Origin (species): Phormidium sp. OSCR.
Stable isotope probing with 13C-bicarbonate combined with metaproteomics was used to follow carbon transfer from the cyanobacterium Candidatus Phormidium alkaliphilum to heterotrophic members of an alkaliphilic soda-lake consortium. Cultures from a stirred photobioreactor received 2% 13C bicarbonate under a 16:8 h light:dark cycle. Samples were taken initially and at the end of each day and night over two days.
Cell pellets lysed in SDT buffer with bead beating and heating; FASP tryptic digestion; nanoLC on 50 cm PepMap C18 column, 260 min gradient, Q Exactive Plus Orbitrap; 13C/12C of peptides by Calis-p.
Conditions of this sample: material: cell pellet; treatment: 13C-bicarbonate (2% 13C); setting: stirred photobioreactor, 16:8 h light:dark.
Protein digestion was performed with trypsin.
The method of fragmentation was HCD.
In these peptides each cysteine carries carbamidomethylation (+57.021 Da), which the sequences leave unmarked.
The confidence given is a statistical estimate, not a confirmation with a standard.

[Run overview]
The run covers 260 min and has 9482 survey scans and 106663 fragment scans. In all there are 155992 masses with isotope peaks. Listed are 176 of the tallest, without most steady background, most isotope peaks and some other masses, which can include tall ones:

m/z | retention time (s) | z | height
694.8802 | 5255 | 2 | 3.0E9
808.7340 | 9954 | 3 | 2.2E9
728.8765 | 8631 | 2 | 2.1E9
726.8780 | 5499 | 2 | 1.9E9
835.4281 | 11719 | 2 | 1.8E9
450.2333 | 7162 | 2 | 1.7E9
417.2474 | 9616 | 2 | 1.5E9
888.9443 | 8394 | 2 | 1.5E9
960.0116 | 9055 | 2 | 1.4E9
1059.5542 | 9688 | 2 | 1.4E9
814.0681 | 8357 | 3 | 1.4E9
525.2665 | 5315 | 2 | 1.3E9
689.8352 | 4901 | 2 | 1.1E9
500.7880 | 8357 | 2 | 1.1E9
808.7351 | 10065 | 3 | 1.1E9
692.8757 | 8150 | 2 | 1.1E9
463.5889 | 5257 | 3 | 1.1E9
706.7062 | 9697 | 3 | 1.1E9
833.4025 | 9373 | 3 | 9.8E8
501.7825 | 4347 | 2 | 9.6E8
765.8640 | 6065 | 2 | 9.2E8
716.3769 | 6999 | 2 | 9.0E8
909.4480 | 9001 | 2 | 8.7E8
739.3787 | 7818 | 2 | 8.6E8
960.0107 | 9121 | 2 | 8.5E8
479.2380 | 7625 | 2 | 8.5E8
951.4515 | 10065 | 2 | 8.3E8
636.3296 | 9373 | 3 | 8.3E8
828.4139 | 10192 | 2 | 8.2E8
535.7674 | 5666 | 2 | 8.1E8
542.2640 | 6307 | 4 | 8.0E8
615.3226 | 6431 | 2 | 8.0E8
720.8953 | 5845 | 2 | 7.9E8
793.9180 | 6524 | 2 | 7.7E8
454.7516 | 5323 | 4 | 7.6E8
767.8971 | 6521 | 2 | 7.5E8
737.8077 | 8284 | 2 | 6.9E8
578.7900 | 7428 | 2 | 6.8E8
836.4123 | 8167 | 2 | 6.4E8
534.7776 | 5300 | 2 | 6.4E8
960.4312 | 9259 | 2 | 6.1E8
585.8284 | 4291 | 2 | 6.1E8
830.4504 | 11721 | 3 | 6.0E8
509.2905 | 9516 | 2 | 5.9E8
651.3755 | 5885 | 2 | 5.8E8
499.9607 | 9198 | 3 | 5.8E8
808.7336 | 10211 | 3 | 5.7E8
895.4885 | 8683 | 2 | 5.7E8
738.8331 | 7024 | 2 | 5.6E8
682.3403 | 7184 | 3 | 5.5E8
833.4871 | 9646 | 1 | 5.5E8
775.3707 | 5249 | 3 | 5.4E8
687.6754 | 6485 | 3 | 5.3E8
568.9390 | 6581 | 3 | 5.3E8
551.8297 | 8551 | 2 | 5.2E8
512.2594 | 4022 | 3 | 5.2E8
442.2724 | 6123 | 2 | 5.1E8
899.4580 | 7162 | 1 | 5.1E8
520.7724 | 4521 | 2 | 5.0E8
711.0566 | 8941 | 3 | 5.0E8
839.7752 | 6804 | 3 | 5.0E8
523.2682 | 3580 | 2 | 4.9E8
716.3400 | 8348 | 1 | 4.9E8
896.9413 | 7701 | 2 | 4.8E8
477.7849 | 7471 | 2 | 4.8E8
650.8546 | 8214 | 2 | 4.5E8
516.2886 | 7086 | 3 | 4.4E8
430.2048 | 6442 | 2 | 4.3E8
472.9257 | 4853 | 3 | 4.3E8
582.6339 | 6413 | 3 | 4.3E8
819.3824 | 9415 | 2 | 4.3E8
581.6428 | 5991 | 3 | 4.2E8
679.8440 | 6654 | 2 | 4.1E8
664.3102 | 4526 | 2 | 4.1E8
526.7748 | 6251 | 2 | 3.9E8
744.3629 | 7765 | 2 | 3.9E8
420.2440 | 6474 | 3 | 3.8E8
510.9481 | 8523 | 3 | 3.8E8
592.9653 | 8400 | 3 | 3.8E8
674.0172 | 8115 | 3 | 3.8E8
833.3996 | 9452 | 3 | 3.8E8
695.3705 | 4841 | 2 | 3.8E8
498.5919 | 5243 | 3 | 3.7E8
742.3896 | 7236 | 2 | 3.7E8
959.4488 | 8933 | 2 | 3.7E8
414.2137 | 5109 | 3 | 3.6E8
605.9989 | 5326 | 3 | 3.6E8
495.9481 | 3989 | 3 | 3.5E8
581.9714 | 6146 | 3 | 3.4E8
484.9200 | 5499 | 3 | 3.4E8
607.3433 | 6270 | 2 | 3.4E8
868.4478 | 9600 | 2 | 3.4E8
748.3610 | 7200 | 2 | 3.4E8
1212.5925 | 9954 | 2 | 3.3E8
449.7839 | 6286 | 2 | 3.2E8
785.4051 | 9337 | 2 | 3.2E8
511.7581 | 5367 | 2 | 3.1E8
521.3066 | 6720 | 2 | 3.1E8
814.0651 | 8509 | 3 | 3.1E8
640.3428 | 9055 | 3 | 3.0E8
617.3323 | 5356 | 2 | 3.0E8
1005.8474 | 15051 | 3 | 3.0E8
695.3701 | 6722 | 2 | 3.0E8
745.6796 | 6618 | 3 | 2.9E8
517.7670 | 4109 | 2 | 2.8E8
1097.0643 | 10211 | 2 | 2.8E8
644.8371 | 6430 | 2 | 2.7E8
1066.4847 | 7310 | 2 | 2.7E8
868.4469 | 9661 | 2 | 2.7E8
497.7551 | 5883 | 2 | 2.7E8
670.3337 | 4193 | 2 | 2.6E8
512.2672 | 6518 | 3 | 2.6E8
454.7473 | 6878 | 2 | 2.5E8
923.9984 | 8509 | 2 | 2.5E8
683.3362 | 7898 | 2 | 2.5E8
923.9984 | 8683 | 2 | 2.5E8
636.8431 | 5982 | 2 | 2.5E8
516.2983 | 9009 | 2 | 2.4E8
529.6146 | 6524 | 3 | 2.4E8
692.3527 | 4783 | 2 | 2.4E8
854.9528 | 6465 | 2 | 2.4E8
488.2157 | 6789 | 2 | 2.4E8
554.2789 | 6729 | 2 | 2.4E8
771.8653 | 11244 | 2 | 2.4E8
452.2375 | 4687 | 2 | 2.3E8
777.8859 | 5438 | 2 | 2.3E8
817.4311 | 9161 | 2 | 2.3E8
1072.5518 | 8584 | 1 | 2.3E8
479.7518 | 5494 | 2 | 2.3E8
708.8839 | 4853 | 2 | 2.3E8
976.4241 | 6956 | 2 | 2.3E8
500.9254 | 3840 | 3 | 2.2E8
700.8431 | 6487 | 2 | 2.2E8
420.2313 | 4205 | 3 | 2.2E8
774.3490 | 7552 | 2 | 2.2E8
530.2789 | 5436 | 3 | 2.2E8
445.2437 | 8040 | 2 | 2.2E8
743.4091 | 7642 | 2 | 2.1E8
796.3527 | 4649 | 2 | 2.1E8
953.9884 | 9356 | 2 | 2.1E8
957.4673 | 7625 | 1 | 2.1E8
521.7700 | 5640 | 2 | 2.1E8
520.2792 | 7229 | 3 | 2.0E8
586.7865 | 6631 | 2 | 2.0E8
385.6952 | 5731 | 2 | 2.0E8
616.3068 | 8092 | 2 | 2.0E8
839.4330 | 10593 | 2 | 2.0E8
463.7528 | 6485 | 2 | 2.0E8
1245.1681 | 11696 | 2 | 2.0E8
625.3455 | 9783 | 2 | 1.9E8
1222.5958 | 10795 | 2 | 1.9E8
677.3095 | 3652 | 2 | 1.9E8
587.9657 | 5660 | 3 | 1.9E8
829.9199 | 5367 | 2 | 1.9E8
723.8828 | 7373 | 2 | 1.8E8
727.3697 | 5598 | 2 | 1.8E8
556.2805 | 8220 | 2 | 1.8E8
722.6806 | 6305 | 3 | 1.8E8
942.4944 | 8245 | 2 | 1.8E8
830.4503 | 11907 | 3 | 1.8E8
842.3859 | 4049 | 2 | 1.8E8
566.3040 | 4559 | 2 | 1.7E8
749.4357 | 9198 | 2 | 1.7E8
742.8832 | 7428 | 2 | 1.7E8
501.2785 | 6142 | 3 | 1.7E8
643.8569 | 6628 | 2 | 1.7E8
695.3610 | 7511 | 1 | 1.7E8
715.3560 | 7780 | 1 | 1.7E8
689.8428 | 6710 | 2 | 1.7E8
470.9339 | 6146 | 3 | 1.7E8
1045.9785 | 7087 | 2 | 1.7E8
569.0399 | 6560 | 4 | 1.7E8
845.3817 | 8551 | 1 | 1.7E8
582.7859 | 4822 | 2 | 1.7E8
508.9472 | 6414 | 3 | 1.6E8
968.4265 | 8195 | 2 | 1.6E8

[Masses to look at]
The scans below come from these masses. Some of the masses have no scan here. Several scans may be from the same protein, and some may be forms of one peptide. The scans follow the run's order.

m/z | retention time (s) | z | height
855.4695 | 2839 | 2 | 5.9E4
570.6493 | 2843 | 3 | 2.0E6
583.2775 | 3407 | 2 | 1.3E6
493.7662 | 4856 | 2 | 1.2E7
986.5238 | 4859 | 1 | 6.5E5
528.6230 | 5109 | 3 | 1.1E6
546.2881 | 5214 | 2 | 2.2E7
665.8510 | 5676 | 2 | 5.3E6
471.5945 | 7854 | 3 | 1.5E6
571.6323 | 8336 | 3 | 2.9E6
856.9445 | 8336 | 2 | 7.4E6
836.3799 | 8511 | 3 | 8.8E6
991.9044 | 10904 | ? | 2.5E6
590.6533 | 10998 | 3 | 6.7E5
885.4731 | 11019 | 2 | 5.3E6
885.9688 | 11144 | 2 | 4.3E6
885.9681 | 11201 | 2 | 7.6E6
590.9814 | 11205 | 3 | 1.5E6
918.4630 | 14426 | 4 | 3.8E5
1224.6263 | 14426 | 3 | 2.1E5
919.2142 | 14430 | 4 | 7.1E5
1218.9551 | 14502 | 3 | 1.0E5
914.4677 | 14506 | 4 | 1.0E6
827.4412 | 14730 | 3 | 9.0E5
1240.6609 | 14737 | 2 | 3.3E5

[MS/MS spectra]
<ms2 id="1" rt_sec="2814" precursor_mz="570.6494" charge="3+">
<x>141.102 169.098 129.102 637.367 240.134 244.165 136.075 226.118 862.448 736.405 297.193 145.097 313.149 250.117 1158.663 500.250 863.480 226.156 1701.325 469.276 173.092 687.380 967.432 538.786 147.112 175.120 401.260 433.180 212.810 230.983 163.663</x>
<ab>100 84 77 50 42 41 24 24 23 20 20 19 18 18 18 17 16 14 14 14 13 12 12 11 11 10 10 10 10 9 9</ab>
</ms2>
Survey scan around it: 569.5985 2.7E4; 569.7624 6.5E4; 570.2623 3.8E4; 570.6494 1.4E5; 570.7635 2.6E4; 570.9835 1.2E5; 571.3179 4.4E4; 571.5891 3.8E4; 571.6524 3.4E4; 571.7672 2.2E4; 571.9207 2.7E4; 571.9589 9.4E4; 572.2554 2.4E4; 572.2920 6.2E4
What each peak is:
m/z 147.112: y1 +K
m/z 244.165: y2 +P
m/z 469.276: y4 +PQ
m/z 637.367: y6 +PA
m/z 1158.663: y11
m/z 687.380: y13^2 +SQ
m/z 169.098: b2 +AP
m/z 240.134: b3 +A
m/z 129.102: y1-H2O
m/z 226.156: y2-H2O
m/z 141.102: a2
m/z 226.118: internal QP
m/z 297.193: internal PAK
m/z 313.149: internal PSQ
Sequence: APAPSQPAKPQPAPQPK
How sure: firm
Next best: nothing close

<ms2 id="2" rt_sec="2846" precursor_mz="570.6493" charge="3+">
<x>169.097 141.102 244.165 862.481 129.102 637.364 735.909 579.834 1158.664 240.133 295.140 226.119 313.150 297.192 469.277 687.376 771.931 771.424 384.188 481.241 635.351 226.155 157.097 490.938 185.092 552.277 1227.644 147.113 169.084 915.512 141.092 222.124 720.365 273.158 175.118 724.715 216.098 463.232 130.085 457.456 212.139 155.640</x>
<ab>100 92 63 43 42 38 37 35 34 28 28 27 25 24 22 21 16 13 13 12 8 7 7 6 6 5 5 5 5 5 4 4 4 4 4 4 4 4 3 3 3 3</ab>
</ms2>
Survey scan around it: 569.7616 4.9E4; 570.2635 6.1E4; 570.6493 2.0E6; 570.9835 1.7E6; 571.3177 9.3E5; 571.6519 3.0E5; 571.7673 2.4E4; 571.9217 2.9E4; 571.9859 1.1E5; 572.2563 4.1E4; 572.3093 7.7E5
The same precursor as scan 1. The peaks in common include that scan's b2, b3, y1, y2, y4, y6, y11 and y13^2.
What each peak is:
m/z 147.113: y1 +K
m/z 244.165: y2 +P
m/z 469.277: y4 +PQ
m/z 637.364: y6 +PA
m/z 862.481: y8 +PQ
m/z 1158.664: y11 +PAK
m/z 579.834: y11^2
m/z 687.376: y13^2 +SQ
m/z 735.909: y14^2 +P
m/z 490.938: y14^3
m/z 771.424: y15^2 +A
m/z 169.097: b2 +AP
m/z 240.133: b3 +A
m/z 552.277: b6 +PSQ
m/z 720.365: b8 +PA
m/z 129.102: y1-H2O
m/z 130.085: y1-NH3
m/z 226.155: y2-H2O
m/z 635.351: y12-NH3^2
m/z 222.124: b3-H2O
m/z 141.102: a2
m/z 212.139: a3
m/z 157.097: internal PS-CO
m/z 185.092: internal PS
m/z 216.098: internal SQ
m/z 226.119: internal QP
m/z 295.140: internal PSQ-H2O
m/z 297.192: internal PAK
m/z 313.150: internal PSQ
m/z 384.188: internal APSQ
m/z 481.241: internal PAPSQ
m/z 771.931: y15^2 iso1
Sequence: APAPSQPAKPQPAPQPK
How sure: firm
Next best: nothing close

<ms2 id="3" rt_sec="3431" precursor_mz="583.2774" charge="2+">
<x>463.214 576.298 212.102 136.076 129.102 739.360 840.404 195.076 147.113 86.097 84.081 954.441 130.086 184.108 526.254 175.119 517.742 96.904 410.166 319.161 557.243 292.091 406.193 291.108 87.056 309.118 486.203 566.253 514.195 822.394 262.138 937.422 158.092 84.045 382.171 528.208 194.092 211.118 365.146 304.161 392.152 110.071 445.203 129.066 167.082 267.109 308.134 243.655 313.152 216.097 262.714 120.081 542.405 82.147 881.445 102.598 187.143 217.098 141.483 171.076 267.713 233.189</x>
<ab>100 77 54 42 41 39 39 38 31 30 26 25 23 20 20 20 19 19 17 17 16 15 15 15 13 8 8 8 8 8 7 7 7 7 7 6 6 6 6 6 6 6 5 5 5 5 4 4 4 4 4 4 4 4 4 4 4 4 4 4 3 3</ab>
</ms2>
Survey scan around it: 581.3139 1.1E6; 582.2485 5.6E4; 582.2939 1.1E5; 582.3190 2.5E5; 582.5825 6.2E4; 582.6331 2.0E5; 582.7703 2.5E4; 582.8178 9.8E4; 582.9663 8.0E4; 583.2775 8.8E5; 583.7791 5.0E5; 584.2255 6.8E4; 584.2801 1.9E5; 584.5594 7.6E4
What each peak is:
m/z 147.113: y1 +K
m/z 262.138: y2 +D
m/z 319.161: y3 +G
m/z 406.193: y4 +S
m/z 463.214: y5 +G
m/z 576.298: y6 +L
m/z 739.360: y7 +Y
m/z 840.404: y8 +T
m/z 954.441: y9 +N
m/z 526.254: y10^2 +P
m/z 212.102: b2 +NP
m/z 129.102: y1-H2O
m/z 130.086: y1-NH3
m/z 445.203: y5-H2O
m/z 822.394: y8-H2O
m/z 937.422: y9-NH3
m/z 517.742: y10-NH3^2
m/z 194.092: b2-H2O
m/z 195.076: b2-NH3
m/z 308.134: b3-H2O
m/z 309.118: b3-NH3
m/z 410.166: b4-NH3
m/z 87.056: a1
m/z 184.108: a2
m/z 216.097: internal NT
m/z 313.152: internal PNT
m/z 84.081: imm. K-NH3
m/z 86.097: imm. L/I
m/z 136.076: imm. Y
Sequence: NPNTYLGSGDK
How sure: firm
Next best: nothing close

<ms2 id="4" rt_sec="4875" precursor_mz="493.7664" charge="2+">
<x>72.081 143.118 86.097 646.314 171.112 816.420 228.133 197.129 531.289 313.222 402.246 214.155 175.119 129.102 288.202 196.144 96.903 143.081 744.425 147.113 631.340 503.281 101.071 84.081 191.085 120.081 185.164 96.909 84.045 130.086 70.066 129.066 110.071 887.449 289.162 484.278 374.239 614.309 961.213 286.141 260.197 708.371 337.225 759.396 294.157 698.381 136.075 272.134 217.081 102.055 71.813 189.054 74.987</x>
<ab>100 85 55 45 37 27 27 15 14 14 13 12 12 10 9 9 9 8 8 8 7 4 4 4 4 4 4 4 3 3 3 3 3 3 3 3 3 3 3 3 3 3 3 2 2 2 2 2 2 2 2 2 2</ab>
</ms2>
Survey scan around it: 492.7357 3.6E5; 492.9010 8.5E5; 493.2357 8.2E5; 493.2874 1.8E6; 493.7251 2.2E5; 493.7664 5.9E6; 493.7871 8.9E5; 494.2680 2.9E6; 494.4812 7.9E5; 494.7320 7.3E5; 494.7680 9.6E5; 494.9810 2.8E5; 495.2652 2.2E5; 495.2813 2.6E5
What each peak is:
m/z 175.119: y1 +R
m/z 289.162: y2 +N
m/z 402.246: y3 +I
m/z 531.289: y4 +E
m/z 646.314: y5 +D
m/z 759.396: y6 +I
m/z 816.420: y7 +G
m/z 887.449: y8 +A
m/z 171.112: b2 +VA
m/z 228.133: b3 +G
m/z 272.134: y2-NH3
m/z 143.118: a2
m/z 101.071: internal AG-CO
m/z 129.066: internal AG
m/z 286.141: internal GID
m/z 72.081: imm. V
m/z 84.045: imm. E-H2O
m/z 86.097: imm. L/I
m/z 102.055: imm. E
Sequence: VAGIDEINR
How sure: firm
Next best: nothing close

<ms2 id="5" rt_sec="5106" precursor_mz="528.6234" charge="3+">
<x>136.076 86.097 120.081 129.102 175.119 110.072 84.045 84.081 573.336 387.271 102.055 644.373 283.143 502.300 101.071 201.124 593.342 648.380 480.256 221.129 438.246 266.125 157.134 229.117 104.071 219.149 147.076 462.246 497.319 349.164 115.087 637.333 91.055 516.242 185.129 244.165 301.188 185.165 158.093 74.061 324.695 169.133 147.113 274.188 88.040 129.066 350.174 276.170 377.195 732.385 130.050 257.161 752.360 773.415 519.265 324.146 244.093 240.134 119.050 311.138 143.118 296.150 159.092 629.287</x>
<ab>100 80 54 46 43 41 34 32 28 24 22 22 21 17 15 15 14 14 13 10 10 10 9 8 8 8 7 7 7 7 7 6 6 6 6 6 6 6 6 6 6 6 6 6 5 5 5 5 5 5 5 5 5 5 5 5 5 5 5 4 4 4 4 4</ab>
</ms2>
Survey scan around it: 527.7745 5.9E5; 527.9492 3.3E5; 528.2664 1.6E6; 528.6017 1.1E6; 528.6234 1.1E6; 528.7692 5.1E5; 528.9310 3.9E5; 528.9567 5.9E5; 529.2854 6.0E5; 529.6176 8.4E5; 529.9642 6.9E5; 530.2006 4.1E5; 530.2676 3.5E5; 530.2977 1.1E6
What each peak is:
m/z 147.113: y1 +K
m/z 74.061: y1^2
m/z 244.165: y2 +P
m/z 301.188: y3 +G
m/z 438.246: y4 +H
m/z 276.170: y5^2 +I
m/z 648.380: y6 +P
m/z 324.695: y6^2
m/z 266.125: b2 +HQ
m/z 480.256: b4 +TI
m/z 593.342: b5 +I
m/z 129.102: y1-H2O
m/z 349.164: b3-H2O
m/z 462.246: b4-H2O
m/z 84.045: imm. E-H2O
m/z 84.081: imm. K-NH3
m/z 86.097: imm. L/I
m/z 88.040: imm. D
m/z 101.071: imm. Q
m/z 102.055: imm. E
m/z 110.072: imm. H
Sequence: HQTIIVEDPIHGPK
How sure: firm
Next best: nothing close

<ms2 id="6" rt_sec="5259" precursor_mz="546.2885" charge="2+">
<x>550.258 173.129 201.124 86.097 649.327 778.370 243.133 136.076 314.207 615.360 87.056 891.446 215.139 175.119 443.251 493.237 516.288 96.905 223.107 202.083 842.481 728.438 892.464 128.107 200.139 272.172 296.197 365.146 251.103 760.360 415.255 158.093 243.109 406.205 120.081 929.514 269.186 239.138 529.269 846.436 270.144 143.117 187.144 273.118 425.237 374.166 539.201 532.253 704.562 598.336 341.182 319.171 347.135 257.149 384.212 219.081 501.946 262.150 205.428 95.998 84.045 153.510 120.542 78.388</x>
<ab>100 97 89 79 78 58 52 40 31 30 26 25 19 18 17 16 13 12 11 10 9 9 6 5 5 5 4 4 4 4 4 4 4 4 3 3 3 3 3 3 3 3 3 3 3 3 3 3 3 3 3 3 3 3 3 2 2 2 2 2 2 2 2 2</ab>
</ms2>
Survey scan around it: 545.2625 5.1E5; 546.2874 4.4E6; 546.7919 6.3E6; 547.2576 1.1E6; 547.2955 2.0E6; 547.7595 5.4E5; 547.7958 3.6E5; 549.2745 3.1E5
What each peak is:
m/z 175.119: y1 +R
m/z 262.150: y2 +S
m/z 319.171: y3 +G
m/z 406.205: y4 +S
m/z 493.237: y5 +S
m/z 550.258: y6 +G
m/z 649.327: y7 +V
m/z 778.370: y8 +E
m/z 891.446: y9 +L
m/z 201.124: b2 +SL
m/z 314.207: b3 +L
m/z 443.251: b4 +E
m/z 158.093: y1-NH3
m/z 532.253: y6-H2O
m/z 760.360: y8-H2O
m/z 296.197: b3-H2O
m/z 425.237: b4-H2O
m/z 173.129: a2
m/z 415.255: a4
m/z 215.139: internal LE-CO
m/z 243.133: internal LE
m/z 84.045: imm. E-H2O
m/z 86.097: imm. L/I
Sequence: SLLEVGSSGSR
How sure: firm
Next best: nothing close

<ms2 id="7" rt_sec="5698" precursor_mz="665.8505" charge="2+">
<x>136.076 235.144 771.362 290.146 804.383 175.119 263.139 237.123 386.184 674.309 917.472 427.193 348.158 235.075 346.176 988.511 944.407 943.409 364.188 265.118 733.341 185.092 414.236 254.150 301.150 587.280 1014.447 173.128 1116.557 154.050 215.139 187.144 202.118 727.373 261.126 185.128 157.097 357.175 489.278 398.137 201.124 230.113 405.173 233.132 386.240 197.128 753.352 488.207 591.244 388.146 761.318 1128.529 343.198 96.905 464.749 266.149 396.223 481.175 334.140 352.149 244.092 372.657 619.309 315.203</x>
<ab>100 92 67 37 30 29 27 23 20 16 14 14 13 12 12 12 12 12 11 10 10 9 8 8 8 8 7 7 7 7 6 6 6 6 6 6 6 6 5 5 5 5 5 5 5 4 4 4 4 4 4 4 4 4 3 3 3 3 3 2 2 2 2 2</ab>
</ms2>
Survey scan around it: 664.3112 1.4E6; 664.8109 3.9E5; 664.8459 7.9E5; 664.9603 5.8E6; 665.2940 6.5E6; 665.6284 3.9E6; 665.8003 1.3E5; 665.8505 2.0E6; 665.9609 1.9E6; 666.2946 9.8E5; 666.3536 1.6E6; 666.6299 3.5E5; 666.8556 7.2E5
What each peak is:
m/z 175.119: y1 +R
m/z 489.278: y4 +VQS
m/z 733.341: y6 +ED
m/z 804.383: y7 +A
m/z 917.472: y8 +I
m/z 988.511: y9 +A
m/z 1116.557: y11 +GA
m/z 215.139: b2 +LT
m/z 343.198: b4 +GA
m/z 414.236: b5 +A
m/z 587.280: y5-NH3
m/z 197.128: b2-H2O
m/z 254.150: b3-H2O
m/z 396.223: b5-H2O
m/z 187.144: a2
m/z 315.203: a4
m/z 386.240: a5
Sequence: LTGAAIAEDVQSR
How sure: firm
Next best: nothing close

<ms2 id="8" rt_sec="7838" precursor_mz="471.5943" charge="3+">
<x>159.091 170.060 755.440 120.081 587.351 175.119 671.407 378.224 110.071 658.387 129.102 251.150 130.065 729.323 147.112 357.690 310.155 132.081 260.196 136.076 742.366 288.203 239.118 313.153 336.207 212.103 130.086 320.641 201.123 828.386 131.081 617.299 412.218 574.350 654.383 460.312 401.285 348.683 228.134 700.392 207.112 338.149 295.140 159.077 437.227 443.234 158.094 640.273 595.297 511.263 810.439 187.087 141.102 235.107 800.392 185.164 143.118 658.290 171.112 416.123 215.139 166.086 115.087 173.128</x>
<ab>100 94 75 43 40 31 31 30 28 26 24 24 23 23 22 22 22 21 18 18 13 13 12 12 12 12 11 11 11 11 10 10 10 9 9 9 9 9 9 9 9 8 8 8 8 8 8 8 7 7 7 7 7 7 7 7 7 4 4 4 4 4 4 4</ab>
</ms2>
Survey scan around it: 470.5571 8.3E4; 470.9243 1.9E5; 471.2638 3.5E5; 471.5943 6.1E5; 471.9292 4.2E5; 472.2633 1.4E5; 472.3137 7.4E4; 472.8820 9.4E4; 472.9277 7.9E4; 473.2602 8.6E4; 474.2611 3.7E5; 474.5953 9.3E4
What each peak is:
m/z 147.112: y1 +K
m/z 260.196: y2 +I
m/z 460.312: y4 +TV
m/z 574.350: y5 +N
m/z 671.407: y6 +P
m/z 336.207: y6^2
m/z 159.077: b2 +GT
m/z 595.297: b5 +LHW
m/z 742.366: b6 +F
m/z 129.102: y1-H2O
m/z 130.086: y1-NH3
m/z 654.383: y6-NH3
m/z 131.081: a2
m/z 412.218: internal PNTV
m/z 437.227: internal LHW
m/z 110.071: imm. H
m/z 120.081: imm. F
m/z 159.091: imm. W
Sequence: GTLHWFPNTVIK
How sure: firm
Next best: nothing close

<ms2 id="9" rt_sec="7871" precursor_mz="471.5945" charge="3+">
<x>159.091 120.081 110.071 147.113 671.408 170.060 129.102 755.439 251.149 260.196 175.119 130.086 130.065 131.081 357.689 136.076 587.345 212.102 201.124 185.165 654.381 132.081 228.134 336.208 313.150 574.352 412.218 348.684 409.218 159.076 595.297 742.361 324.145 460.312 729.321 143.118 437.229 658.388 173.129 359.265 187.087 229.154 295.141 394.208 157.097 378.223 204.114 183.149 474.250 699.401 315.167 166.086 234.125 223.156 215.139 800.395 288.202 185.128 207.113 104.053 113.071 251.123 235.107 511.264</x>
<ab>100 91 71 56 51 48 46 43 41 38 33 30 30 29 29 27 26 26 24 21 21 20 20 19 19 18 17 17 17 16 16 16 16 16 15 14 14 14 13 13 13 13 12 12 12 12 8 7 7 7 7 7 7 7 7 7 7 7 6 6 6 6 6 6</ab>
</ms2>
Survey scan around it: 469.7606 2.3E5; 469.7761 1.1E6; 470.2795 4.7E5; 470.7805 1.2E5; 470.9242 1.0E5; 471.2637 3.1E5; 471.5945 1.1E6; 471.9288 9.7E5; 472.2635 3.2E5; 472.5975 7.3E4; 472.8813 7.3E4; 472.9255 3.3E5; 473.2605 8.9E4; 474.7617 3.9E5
Same precursor as scan 8. Shared peaks include scan 8's b5, b6, y1, y2, y4, y5, y6 and y6^2.
What each peak is:
m/z 147.113: y1 +K
m/z 260.196: y2 +I
m/z 359.265: y3 +V
m/z 460.312: y4 +T
m/z 574.352: y5 +N
m/z 671.408: y6 +P
m/z 336.208: y6^2
m/z 159.076: b2 +GT
m/z 409.218: b4 +LH
m/z 595.297: b5 +W
m/z 742.361: b6 +F
m/z 129.102: y1-H2O
m/z 130.086: y1-NH3
m/z 654.381: y6-NH3
m/z 131.081: a2
m/z 173.129: internal TV-CO
m/z 201.124: internal TV
m/z 212.102: internal PN
m/z 215.139: internal TL
m/z 223.156: internal LH-CO
m/z 251.149: internal LH
m/z 295.141: internal PNT-H2O
m/z 313.150: internal PNT
m/z 315.167: internal NTV
m/z 324.145: internal HW
m/z 412.218: internal PNTV
m/z 437.229: internal LHW
m/z 110.071: imm. H
m/z 120.081: imm. F
m/z 159.091: imm. W
Sequence: GTLHWFPNTVIK
How sure: firm
Next best: nothing close

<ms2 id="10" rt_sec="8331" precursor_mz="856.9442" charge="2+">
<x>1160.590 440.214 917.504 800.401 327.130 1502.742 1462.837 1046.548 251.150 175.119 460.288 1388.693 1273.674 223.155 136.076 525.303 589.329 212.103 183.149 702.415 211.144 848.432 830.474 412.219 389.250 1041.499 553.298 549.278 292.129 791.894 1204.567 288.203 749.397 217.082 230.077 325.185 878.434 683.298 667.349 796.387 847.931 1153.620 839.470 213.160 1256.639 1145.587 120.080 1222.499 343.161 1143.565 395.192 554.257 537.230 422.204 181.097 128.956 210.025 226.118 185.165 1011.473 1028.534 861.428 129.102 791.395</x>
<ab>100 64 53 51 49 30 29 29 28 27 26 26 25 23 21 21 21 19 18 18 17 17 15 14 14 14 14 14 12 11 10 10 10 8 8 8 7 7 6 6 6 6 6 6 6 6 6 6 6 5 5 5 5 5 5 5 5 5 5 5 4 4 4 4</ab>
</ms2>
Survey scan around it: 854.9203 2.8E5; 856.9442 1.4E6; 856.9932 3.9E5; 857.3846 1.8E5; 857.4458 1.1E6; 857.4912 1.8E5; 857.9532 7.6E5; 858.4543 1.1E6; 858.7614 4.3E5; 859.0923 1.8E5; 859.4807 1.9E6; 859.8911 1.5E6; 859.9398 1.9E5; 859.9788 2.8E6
What each peak is:
m/z 175.119: y1 +R
m/z 288.203: y2 +L
m/z 389.250: y3 +T
m/z 460.288: y4 +A
m/z 589.329: y5 +E
m/z 702.415: y6 +L
m/z 830.474: y7 +Q
m/z 917.504: y8 +S
m/z 1046.548: y9 +E
m/z 1160.590: y10 +N
m/z 1273.674: y11 +I
m/z 1388.693: y12 +D
m/z 1502.742: y13 +N
m/z 800.401: y14^2 +P
m/z 211.144: b2 +LP
m/z 325.185: b3 +N
m/z 440.214: b4 +D
m/z 553.298: b5 +I
m/z 796.387: b7 +NE
m/z 1011.473: b9 +SQ
m/z 1028.534: y9-H2O
m/z 1143.565: y10-NH3
m/z 1256.639: y11-NH3
m/z 791.395: y14-H2O^2
m/z 791.894: y14-NH3^2
m/z 422.204: b4-H2O
m/z 183.149: a2
m/z 412.219: a4
m/z 525.303: a5
m/z 847.931: parent-H2O^2
m/z 848.432: parent-NH3^2
m/z 212.103: internal PN
m/z 217.082: internal ES
m/z 230.077: internal ND
m/z 327.130: internal PND
m/z 343.161: internal NDI
m/z 554.257: internal PNDIN
m/z 683.298: internal PNDINE
Sequence: LPNDINESQLEATLR
How sure: firm
Next best: nothing close

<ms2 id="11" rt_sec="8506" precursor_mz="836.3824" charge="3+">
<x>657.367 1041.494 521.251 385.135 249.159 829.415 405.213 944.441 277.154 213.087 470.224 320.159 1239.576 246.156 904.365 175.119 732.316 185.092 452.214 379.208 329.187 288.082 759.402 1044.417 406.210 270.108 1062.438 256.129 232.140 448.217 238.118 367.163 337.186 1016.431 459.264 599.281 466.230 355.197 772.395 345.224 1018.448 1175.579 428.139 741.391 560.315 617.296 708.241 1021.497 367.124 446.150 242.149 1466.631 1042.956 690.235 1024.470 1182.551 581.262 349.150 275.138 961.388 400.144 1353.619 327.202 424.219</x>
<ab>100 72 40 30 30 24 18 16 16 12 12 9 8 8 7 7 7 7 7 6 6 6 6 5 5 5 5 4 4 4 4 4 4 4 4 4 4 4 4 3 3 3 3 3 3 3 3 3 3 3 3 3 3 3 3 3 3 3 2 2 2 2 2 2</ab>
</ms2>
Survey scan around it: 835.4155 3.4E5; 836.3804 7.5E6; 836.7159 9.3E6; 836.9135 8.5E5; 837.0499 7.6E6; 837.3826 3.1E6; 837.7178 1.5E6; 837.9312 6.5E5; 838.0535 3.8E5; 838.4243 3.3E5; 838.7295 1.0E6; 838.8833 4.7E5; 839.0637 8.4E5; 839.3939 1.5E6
What each peak is: no assignments
Sequence: not identified

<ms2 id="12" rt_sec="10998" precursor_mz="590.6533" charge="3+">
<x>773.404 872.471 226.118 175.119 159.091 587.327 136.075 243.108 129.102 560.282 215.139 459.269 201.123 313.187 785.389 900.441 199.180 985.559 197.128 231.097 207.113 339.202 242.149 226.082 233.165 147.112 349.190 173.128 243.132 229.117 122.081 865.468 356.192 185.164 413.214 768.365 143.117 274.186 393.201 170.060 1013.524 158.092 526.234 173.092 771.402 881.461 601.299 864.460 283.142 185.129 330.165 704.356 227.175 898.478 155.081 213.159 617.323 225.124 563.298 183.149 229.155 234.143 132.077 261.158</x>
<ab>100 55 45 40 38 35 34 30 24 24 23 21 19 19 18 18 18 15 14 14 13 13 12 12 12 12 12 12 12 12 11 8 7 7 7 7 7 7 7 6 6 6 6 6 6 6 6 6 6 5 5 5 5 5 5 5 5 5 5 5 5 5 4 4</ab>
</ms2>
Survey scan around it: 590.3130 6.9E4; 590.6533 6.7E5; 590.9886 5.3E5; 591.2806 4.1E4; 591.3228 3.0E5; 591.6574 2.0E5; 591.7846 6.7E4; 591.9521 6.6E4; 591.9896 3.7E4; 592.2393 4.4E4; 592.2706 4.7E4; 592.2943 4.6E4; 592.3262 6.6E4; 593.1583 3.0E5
What each peak is:
m/z 175.119: y1 +R
m/z 274.186: y2 +V
m/z 459.269: y4 +NA
m/z 587.327: y5 +Q
m/z 773.404: y6 +W
m/z 872.471: y7 +V
m/z 985.559: y8 +I
m/z 243.108: b2 +NQ
m/z 356.192: b3 +L
m/z 413.214: b4 +G
m/z 560.282: b5 +F
m/z 785.389: b7 +PQ
m/z 898.478: b8 +I
m/z 158.092: y1-NH3
m/z 226.082: b2-NH3
m/z 768.365: b7-NH3
m/z 185.164: internal IV-CO
m/z 213.159: internal IV
m/z 226.118: internal PQ
m/z 242.149: internal QL
m/z 339.202: internal PQI
m/z 159.091: imm. W
Sequence: NQLGFPQIVWQNAVR
How sure: firm
Next best: nothing close

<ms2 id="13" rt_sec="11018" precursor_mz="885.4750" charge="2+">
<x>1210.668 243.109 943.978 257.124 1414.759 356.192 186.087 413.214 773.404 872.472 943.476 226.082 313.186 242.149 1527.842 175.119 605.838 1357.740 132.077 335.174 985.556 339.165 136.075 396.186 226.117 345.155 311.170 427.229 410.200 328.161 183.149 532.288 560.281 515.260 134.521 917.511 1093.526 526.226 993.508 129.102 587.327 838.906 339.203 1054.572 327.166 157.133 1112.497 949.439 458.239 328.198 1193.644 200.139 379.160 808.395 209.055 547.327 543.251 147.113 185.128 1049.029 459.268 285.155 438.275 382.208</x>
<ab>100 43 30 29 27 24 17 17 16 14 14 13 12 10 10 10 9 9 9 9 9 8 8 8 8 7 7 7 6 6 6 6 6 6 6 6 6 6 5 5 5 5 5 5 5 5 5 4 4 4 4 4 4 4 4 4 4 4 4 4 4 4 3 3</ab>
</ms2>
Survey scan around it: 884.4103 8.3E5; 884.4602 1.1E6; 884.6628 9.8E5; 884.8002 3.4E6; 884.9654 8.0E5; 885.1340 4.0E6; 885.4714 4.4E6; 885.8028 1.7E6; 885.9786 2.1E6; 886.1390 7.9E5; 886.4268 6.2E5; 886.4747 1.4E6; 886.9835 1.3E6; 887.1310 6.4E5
The same neutral mass as scan 12, at another charge and at about the same time. Shared peaks include that scan's b4, b5, y1, y4, y5, y6, y7 and y8.
What each peak is:
m/z 175.119: y1 +R
m/z 459.268: y4 +NAV
m/z 587.327: y5 +Q
m/z 773.404: y6 +W
m/z 872.472: y7 +V
m/z 985.556: y8 +I
m/z 1210.668: y10 +PQ
m/z 605.838: y10^2
m/z 1357.740: y11 +F
m/z 1414.759: y12 +G
m/z 1527.842: y13 +L
m/z 243.109: b2 +NQ
m/z 356.192: b3 +L
m/z 413.214: b4 +G
m/z 560.281: b5 +F
m/z 1193.644: y10-NH3
m/z 226.082: b2-NH3
m/z 339.165: b3-NH3
m/z 396.186: b4-NH3
m/z 543.251: b5-NH3
m/z 328.198: a3
m/z 532.288: a5
m/z 186.087: internal NA
m/z 226.117: internal PQ
m/z 242.149: internal QL
m/z 285.155: internal NAV
m/z 339.203: internal PQI
Sequence: NQLGFPQIVWQNAVR
How sure: firm
Next best: nothing close

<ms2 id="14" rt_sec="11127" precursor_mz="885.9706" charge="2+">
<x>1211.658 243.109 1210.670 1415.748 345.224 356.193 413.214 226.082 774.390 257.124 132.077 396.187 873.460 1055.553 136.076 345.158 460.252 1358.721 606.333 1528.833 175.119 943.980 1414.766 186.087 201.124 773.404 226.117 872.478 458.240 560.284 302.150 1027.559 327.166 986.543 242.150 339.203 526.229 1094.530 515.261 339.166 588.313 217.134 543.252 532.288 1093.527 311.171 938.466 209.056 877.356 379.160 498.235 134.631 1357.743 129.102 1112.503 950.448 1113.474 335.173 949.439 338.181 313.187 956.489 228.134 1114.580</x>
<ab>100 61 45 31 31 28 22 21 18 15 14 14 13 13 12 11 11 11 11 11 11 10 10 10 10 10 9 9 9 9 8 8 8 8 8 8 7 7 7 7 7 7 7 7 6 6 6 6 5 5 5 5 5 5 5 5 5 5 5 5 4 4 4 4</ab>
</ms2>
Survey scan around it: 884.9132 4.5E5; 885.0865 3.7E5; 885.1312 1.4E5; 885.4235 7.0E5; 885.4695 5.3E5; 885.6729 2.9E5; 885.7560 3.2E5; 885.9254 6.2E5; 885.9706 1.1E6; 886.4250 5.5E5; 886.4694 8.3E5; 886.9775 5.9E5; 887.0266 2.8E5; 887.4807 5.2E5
Relative to scan 12, the neutral mass is about 0.99 Da heavier. Recurring here: scan 12's b2, b3, b4, b5 and y1. Shifted by that mass: that scan's y4 to 460.252, y5 to 588.313, y6 to 774.390, y7 to 873.460, y8 to 986.543.
What each peak is:
m/z 175.119: y1 +R
m/z 345.224: y3 +AV
m/z 460.252: y4 +N[Deamidated]
m/z 588.313: y5 +Q
m/z 774.390: y6 +W
m/z 873.460: y7 +V
m/z 986.543: y8 +I
m/z 1211.658: y10 +PQ
m/z 606.333: y10^2
m/z 1358.721: y11 +F
m/z 1415.748: y12 +G
m/z 1528.833: y13 +L
m/z 243.109: b2 +NQ
m/z 356.193: b3 +L
m/z 413.214: b4 +G
m/z 560.284: b5 +F
m/z 226.082: b2-NH3
m/z 338.181: b3-H2O
m/z 339.166: b3-NH3
m/z 396.187: b4-NH3
m/z 543.252: b5-NH3
m/z 532.288: a5
m/z 226.117: internal PQ
m/z 242.150: internal QL
m/z 302.150: internal GFP
m/z 339.203: internal PQI
Sequence: NQLGFPQIVWQN[Deamidated]AVR
How sure: firm
Next best: nothing close

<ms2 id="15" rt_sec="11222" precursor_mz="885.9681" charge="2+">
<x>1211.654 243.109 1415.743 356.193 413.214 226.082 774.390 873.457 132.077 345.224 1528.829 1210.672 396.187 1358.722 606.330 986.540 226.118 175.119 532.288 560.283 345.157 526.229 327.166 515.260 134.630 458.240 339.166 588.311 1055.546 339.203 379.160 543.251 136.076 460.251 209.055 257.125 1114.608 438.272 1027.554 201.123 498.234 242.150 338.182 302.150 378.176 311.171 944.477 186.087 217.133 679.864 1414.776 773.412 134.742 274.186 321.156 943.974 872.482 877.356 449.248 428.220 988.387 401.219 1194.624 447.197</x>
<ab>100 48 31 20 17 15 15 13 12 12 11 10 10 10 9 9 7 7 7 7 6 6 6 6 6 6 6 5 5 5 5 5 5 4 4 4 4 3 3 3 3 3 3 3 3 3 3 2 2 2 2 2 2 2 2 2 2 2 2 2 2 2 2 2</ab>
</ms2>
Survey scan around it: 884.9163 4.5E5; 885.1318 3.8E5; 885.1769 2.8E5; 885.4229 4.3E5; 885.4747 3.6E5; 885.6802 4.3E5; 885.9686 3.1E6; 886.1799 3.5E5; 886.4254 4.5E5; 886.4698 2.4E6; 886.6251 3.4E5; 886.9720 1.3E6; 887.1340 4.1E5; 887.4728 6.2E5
Same precursor as scan 14, but 2 min later. Recurring here: scan 14's y6, y7, y8, y10, y10^2, y11, y12 and y13.
What each peak is:
m/z 175.119: y1 +R
m/z 274.186: y2 +V
m/z 345.224: y3 +A
m/z 460.251: y4 +N[Deamidated]
m/z 588.311: y5 +Q
m/z 774.390: y6 +W
m/z 873.457: y7 +V
m/z 986.540: y8 +I
m/z 1114.608: y9 +Q
m/z 1211.654: y10 +P
m/z 606.330: y10^2
m/z 1358.722: y11 +F
m/z 679.864: y11^2
m/z 1415.743: y12 +G
m/z 1528.829: y13 +L
m/z 243.109: b2 +NQ
m/z 356.193: b3 +L
m/z 413.214: b4 +G
m/z 560.283: b5 +F
m/z 1194.624: y10-NH3
m/z 226.082: b2-NH3
m/z 338.182: b3-H2O
m/z 339.166: b3-NH3
m/z 396.187: b4-NH3
m/z 543.251: b5-NH3
m/z 532.288: a5
m/z 226.118: internal PQ
m/z 242.150: internal QL
m/z 302.150: internal GFP
m/z 339.203: internal PQI
m/z 438.272: internal PQIV
Sequence: NQLGFPQIVWQN[Deamidated]AVR
How sure: firm
Next best: nothing close

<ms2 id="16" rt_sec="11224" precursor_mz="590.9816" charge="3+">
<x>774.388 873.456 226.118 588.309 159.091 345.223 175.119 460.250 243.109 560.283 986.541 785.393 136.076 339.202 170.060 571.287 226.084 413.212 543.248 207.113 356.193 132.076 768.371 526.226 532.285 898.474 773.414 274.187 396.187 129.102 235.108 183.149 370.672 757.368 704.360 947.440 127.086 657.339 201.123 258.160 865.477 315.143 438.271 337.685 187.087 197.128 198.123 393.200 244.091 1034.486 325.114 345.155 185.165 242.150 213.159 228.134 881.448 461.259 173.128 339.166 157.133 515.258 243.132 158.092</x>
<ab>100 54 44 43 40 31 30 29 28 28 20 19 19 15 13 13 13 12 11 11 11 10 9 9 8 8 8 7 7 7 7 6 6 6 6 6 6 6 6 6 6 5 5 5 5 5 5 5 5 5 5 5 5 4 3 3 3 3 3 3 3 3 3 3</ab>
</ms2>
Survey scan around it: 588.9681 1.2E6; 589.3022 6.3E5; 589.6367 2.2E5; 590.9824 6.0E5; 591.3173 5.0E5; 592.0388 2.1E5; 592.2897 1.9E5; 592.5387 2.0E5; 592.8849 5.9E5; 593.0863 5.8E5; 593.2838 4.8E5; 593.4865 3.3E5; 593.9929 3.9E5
Same neutral mass as scan 15, at another charge and at about the same time. Shared peaks include scan 15's y1, y2, y3, y4, y5, y6, y7 and y8.
What each peak is:
m/z 175.119: y1 +R
m/z 274.187: y2 +V
m/z 345.223: y3 +A
m/z 460.250: y4 +N[Deamidated]
m/z 588.309: y5 +Q
m/z 774.388: y6 +W
m/z 873.456: y7 +V
m/z 986.541: y8 +I
m/z 243.109: b2 +NQ
m/z 356.193: b3 +L
m/z 413.212: b4 +G
m/z 560.283: b5 +F
m/z 657.339: b6 +P
m/z 785.393: b7 +Q
m/z 898.474: b8 +I
m/z 158.092: y1-NH3
m/z 571.287: y5-NH3
m/z 757.368: y6-NH3
m/z 226.084: b2-NH3
m/z 339.166: b3-NH3
m/z 396.187: b4-NH3
m/z 768.371: b7-NH3
m/z 881.448: b8-NH3
m/z 532.285: a5
m/z 185.165: internal IV-CO
m/z 198.123: internal PQ-CO
m/z 213.159: internal IV
m/z 226.118: internal PQ
m/z 242.150: internal QL
m/z 244.091: internal QN[Deamidated]
m/z 315.143: internal WQ
m/z 339.202: internal PQI
m/z 438.271: internal PQIV
m/z 159.091: imm. W
Sequence: NQLGFPQIVWQN[Deamidated]AVR
How sure: firm
Next best: nothing close

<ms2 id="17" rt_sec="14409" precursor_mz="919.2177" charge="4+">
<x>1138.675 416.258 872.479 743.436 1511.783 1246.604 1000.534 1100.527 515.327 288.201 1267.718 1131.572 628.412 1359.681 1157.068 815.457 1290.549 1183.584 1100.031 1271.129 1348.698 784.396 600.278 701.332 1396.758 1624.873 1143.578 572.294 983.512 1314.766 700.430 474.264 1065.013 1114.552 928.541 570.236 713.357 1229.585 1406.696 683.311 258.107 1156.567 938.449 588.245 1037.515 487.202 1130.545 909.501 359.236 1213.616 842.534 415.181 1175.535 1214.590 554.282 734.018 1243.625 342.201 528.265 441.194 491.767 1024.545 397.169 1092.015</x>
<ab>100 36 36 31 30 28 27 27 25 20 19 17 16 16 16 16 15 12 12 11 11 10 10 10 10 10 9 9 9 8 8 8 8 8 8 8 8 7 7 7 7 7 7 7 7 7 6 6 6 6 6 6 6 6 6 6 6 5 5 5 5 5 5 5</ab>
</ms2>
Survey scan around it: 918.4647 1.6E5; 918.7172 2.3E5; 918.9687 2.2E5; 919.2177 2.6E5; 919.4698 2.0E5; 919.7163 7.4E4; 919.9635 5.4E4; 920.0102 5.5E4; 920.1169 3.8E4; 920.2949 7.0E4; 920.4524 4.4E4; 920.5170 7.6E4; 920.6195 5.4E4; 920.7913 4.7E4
What each peak is:
m/z 288.201: y2 +LR
m/z 416.258: y3 +Q
m/z 515.327: y4 +V
m/z 628.412: y5 +L
m/z 743.436: y6 +D
m/z 872.479: y7 +E
m/z 1000.534: y8 +Q
m/z 1131.572: y9 +M
m/z 1246.604: y10 +D
m/z 1359.681: y11 +I
m/z 1348.698: y23^2
m/z 1175.535: b11
m/z 1290.549: b12 +D
m/z 1100.031: b20^2
m/z 1156.567: b21^2 +I
m/z 983.512: y8-NH3
m/z 491.767: y8-H2O^2
m/z 1114.552: y9-NH3
m/z 1229.585: y10-NH3
m/z 258.107: internal EQ
m/z 342.201: internal IID
m/z 1100.527: b20^2 iso1
m/z 1157.068: b21^2 iso1
Sequence: ANVNDM[Oxidation]VSKAEDPEKILEQAIIDMQEDLVQLR selected as M+3
How sure: good
Next best: nothing close

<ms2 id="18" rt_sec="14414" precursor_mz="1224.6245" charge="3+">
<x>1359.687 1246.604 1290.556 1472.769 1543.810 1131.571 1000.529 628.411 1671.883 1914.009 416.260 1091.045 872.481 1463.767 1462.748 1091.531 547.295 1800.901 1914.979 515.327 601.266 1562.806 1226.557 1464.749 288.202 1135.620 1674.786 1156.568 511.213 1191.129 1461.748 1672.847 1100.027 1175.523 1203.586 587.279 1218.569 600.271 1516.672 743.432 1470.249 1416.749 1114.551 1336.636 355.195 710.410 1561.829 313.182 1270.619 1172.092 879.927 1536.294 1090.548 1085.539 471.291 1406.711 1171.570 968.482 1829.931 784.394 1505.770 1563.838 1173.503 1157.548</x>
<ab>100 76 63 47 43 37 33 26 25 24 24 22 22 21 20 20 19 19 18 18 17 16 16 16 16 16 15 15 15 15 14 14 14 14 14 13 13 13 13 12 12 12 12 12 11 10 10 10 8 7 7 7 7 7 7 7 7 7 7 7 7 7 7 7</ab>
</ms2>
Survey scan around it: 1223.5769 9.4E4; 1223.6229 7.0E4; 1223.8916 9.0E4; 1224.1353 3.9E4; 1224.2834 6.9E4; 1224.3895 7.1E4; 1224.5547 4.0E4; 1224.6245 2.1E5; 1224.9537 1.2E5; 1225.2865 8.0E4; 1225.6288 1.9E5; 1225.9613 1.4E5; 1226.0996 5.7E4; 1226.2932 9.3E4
What each peak is:
m/z 288.202: y2 +LR
m/z 416.260: y3 +Q
m/z 515.327: y4 +V
m/z 628.411: y5 +L
m/z 743.432: y6 +D
m/z 872.481: y7 +E
m/z 1000.529: y8 +Q
m/z 1131.571: y9 +M
m/z 1246.604: y10 +D
m/z 1359.687: y11 +I
m/z 1472.769: y12 +I
m/z 1543.810: y13 +A
m/z 1671.883: y14 +Q
m/z 1800.901: y15 +E
m/z 1914.009: y16 +L
m/z 1191.129: y20^2
m/z 1505.770: y26^2
m/z 1175.523: b11
m/z 1290.556: b12 +D
m/z 1516.672: b14 +PE
m/z 1100.027: b20^2
m/z 1156.568: b21^2 +I
m/z 1270.619: b23^2 +ID
m/z 1114.551: y9-NH3
m/z 1226.557: b12-CH4SO
m/z 1091.531: b20-NH3^2
m/z 355.195: internal PEK
Sequence: ANVNDM[Oxidation]VSKAEDPEKILEQAIIDMQEDLVQLR selected as M+1
How sure: good
Next best: nothing close

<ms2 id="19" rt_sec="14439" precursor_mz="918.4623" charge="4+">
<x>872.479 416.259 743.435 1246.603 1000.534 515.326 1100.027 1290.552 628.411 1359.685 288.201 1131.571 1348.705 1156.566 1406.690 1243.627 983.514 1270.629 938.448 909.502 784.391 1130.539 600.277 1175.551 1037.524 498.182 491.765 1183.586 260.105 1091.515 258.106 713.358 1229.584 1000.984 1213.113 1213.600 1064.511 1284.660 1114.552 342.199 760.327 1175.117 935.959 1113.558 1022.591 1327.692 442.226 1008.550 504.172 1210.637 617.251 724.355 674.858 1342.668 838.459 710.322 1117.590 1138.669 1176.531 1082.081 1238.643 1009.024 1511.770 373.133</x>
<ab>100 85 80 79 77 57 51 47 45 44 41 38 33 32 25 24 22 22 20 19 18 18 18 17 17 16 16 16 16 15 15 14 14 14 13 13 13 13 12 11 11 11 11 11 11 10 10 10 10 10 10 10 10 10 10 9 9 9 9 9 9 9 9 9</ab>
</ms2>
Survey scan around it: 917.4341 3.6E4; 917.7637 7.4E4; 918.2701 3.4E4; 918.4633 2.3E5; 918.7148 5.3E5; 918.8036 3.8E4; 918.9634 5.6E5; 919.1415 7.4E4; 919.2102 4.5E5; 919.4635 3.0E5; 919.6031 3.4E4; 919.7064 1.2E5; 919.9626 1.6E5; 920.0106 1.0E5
What each peak is:
m/z 288.201: y2 +LR
m/z 416.259: y3 +Q
m/z 515.326: y4 +V
m/z 628.411: y5 +L
m/z 743.435: y6 +D
m/z 872.479: y7 +E
m/z 1000.534: y8 +Q
m/z 1131.571: y9 +M
m/z 1246.603: y10 +D
m/z 1359.685: y11 +I
m/z 760.327: b7
m/z 1290.552: b12
m/z 935.959: b17^2
m/z 1064.511: b19^2 +EQ
m/z 1100.027: b20^2 +A
m/z 1156.566: b21^2 +I
m/z 1213.113: b22^2 +I
m/z 1270.629: b23^2 +D
m/z 983.514: y8-NH3
m/z 491.765: y8-H2O^2
m/z 1113.558: y9-H2O
m/z 1114.552: y9-NH3
m/z 1229.584: y10-NH3
m/z 1342.668: y11-NH3
m/z 1091.515: b20-NH3^2
m/z 258.106: internal EQ
m/z 260.105: internal MQ
m/z 342.199: internal IID
m/z 373.133: internal QED
m/z 442.226: internal LEQA
m/z 504.172: internal DMQE
Sequence: ANVNDM[Oxidation]VSKAEDPEKILEQAIIDMQEDLVQLR
How sure: firm
Next best: nothing close

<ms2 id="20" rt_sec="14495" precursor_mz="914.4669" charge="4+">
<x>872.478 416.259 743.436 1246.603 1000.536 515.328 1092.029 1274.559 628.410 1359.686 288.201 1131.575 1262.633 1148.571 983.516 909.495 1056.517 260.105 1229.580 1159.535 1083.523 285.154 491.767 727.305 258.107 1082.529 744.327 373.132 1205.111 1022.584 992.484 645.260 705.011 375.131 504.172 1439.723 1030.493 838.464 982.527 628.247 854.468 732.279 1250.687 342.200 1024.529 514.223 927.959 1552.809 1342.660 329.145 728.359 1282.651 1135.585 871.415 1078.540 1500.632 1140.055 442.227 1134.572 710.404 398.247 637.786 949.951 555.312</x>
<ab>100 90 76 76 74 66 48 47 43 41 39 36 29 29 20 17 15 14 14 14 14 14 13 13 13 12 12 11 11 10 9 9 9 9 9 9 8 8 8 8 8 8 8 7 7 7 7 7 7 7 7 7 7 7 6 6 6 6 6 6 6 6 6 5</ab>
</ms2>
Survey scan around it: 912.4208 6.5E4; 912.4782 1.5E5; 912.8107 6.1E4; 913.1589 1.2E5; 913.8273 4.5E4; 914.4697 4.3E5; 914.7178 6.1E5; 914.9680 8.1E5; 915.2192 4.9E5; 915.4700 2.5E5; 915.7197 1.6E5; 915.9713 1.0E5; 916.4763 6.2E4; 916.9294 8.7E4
Relative to scan 19, this peptide measures about 15.98 Da lighter. The peaks in common include that scan's y4, y5, y6, y7, y8, y9, y10 and y11. Moved by the same mass, divided by the ion's charge: scan 19's b12 to 1274.559, b17^2 to 927.959, b19^2 to 1056.517, b20^2 to 1092.029, b21^2 to 1148.571.
What each peak is:
m/z 288.201: y2 +LR
m/z 416.259: y3 +Q
m/z 515.328: y4 +V
m/z 628.410: y5 +L
m/z 743.436: y6 +D
m/z 872.478: y7 +E
m/z 1000.536: y8 +Q
m/z 1131.575: y9 +M
m/z 1246.603: y10 +D
m/z 1359.686: y11 +I
m/z 285.154: b3 +ANV
m/z 514.223: b5 +ND
m/z 645.260: b6 +M
m/z 744.327: b7 +V
m/z 1030.493: b10 +SKA
m/z 1159.535: b11 +E
m/z 1274.559: b12 +D
m/z 637.786: b12^2
m/z 871.415: b16^2
m/z 927.959: b17^2 +L
m/z 992.484: b18^2 +E
m/z 1056.517: b19^2 +Q
m/z 1092.029: b20^2 +A
m/z 728.359: b20^3
m/z 1148.571: b21^2 +I
m/z 1205.111: b22^2 +I
m/z 1262.633: b23^2 +D
m/z 398.247: y3-H2O
m/z 854.468: y7-H2O
m/z 982.527: y8-H2O
m/z 983.516: y8-NH3
m/z 491.767: y8-H2O^2
m/z 1229.580: y10-NH3
m/z 1342.660: y11-NH3
m/z 727.305: b7-NH3
m/z 1083.523: b20-NH3^2
m/z 1140.055: b21-NH3^2
m/z 258.107: internal EQ
m/z 260.105: internal MQ
m/z 329.145: internal VND
m/z 342.200: internal IID
m/z 373.132: internal QED
m/z 375.131: internal DMQ
m/z 442.227: internal LEQA
m/z 504.172: internal DMQE
m/z 710.404: internal PEKILE
Sequence: ANVNDMVSKAEDPEKILEQAIIDMQEDLVQLR
How sure: firm
Next best: nothing close

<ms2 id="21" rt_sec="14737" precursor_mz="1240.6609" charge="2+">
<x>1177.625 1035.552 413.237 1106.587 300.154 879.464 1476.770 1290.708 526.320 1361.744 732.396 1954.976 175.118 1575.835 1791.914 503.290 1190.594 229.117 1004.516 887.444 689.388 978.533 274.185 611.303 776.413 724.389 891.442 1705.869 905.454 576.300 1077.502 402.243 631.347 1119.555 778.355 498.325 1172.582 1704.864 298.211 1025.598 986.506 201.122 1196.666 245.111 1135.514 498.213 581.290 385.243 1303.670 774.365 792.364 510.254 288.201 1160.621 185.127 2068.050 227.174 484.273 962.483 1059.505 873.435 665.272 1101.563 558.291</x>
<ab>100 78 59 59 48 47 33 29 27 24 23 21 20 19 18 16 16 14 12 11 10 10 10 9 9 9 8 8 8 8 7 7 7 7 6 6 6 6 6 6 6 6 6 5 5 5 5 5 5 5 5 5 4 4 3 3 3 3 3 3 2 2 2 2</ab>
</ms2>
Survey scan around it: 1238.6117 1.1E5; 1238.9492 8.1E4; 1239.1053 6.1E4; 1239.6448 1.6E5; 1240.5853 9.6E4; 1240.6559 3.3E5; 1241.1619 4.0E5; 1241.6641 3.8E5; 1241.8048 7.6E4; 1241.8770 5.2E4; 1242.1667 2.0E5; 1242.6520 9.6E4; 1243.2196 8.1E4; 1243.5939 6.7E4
What each peak is:
m/z 175.118: y1 +R
m/z 274.185: y2 +V
m/z 402.243: y3 +Q
m/z 503.290: y4 +T
m/z 631.347: y5 +Q
m/z 732.396: y6 +T
m/z 879.464: y7 +F
m/z 978.533: y8 +V
m/z 1035.552: y9 +G
m/z 1106.587: y10 +A
m/z 1177.625: y11 +A
m/z 1290.708: y12 +I
m/z 1361.744: y13 +A
m/z 1476.770: y14 +D
m/z 1575.835: y15 +V
m/z 1791.914: y17 +SE
m/z 1954.976: y18 +Y
m/z 2068.050: y19 +I
m/z 229.117: b2 +DL
m/z 300.154: b3 +A
m/z 413.237: b4 +L
m/z 526.320: b5 +I
m/z 689.388: b6 +Y
m/z 776.413: b7 +S
m/z 905.454: b8 +E
m/z 1004.516: b9 +V
m/z 1119.555: b10 +D
m/z 1190.594: b11 +A
m/z 1303.670: b12 +I
m/z 887.444: b8-H2O
m/z 986.506: b9-H2O
m/z 1172.582: b11-H2O
m/z 201.122: a2
m/z 385.243: a4
m/z 498.325: a5
m/z 185.127: internal LA
m/z 227.174: internal LI
m/z 298.211: internal LAL
Sequence: DLALIYSEVDAIAAGVFTQTQVR
How sure: firm
Next best: nothing close

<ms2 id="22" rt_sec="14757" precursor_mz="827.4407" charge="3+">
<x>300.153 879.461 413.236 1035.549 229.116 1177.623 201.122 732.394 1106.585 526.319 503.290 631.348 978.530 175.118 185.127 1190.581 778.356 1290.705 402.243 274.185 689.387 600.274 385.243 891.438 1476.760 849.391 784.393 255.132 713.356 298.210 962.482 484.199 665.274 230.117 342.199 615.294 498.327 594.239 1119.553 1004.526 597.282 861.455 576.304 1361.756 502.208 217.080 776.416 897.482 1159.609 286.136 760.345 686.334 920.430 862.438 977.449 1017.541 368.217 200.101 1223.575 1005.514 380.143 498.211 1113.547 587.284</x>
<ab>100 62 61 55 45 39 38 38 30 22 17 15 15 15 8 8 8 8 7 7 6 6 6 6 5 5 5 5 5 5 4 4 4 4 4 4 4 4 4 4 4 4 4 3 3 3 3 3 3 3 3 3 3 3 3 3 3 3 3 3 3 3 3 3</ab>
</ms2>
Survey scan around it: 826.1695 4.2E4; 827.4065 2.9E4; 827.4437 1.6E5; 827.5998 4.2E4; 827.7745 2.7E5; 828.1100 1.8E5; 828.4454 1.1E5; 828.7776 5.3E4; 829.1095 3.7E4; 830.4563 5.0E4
The same neutral mass as scan 21, at another charge and at about the same time. Shared peaks include scan 21's y6, y7, y8, y9, y10, y11, y12 and y14.
What each peak is:
m/z 175.118: y1 +R
m/z 274.185: y2 +V
m/z 402.243: y3 +Q
m/z 503.290: y4 +T
m/z 631.348: y5 +Q
m/z 732.394: y6 +T
m/z 879.461: y7 +F
m/z 978.530: y8 +V
m/z 1035.549: y9 +G
m/z 1106.585: y10 +A
m/z 1177.623: y11 +A
m/z 1290.705: y12 +I
m/z 1476.760: y14 +DA
m/z 229.116: b2 +DL
m/z 300.153: b3 +A
m/z 413.236: b4 +L
m/z 526.319: b5 +I
m/z 689.387: b6 +Y
m/z 776.416: b7 +S
m/z 1004.526: b9 +EV
m/z 1119.553: b10 +D
m/z 1190.581: b11 +A
m/z 861.455: y7-H2O
m/z 862.438: y7-NH3
m/z 1017.541: y9-H2O
m/z 1159.609: y11-H2O
m/z 201.122: a2
m/z 385.243: a4
m/z 498.327: a5
m/z 185.127: internal LA
m/z 200.101: internal AAG
m/z 217.080: internal SE
m/z 286.136: internal VDA
m/z 298.210: internal LAL
m/z 380.143: internal YSE
Sequence: DLALIYSEVDAIAAGVFTQTQVR
How sure: firm
Next best: nothing close

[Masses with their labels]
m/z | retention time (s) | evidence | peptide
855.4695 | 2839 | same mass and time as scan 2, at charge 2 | APAPSQPAKPQPAPQPK
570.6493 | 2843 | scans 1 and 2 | APAPSQPAKPQPAPQPK
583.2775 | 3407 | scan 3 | NPNTYLGSGDK
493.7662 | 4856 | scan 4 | VAGIDEINR
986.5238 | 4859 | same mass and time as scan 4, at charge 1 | VAGIDEINR
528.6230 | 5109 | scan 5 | HQTIIVEDPIHGPK
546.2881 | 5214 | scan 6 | SLLEVGSSGSR
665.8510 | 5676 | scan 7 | LTGAAIAEDVQSR
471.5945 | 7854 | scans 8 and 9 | GTLHWFPNTVIK
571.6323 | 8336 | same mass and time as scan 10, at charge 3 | LPNDINESQLEATLR
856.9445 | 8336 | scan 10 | LPNDINESQLEATLR
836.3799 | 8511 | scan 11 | unknown
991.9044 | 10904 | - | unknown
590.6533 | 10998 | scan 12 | NQLGFPQIVWQNAVR
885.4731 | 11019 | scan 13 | NQLGFPQIVWQNAVR
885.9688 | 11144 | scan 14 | NQLGFPQIVWQN[Deamidated]AVR
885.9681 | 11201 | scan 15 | NQLGFPQIVWQN[Deamidated]AVR
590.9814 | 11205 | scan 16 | NQLGFPQIVWQN[Deamidated]AVR
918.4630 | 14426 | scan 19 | ANVNDM[Oxidation]VSKAEDPEKILEQAIIDMQEDLVQLR
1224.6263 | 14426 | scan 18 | ANVNDM[Oxidation]VSKAEDPEKILEQAIIDMQEDLVQLR selected as M+1
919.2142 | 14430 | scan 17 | ANVNDM[Oxidation]VSKAEDPEKILEQAIIDMQEDLVQLR selected as M+3
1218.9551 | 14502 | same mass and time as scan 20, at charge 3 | ANVNDMVSKAEDPEKILEQAIIDMQEDLVQLR
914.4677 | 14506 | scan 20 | ANVNDMVSKAEDPEKILEQAIIDMQEDLVQLR
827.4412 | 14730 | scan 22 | DLALIYSEVDAIAAGVFTQTQVR
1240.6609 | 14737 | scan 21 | DLALIYSEVDAIAAGVFTQTQVR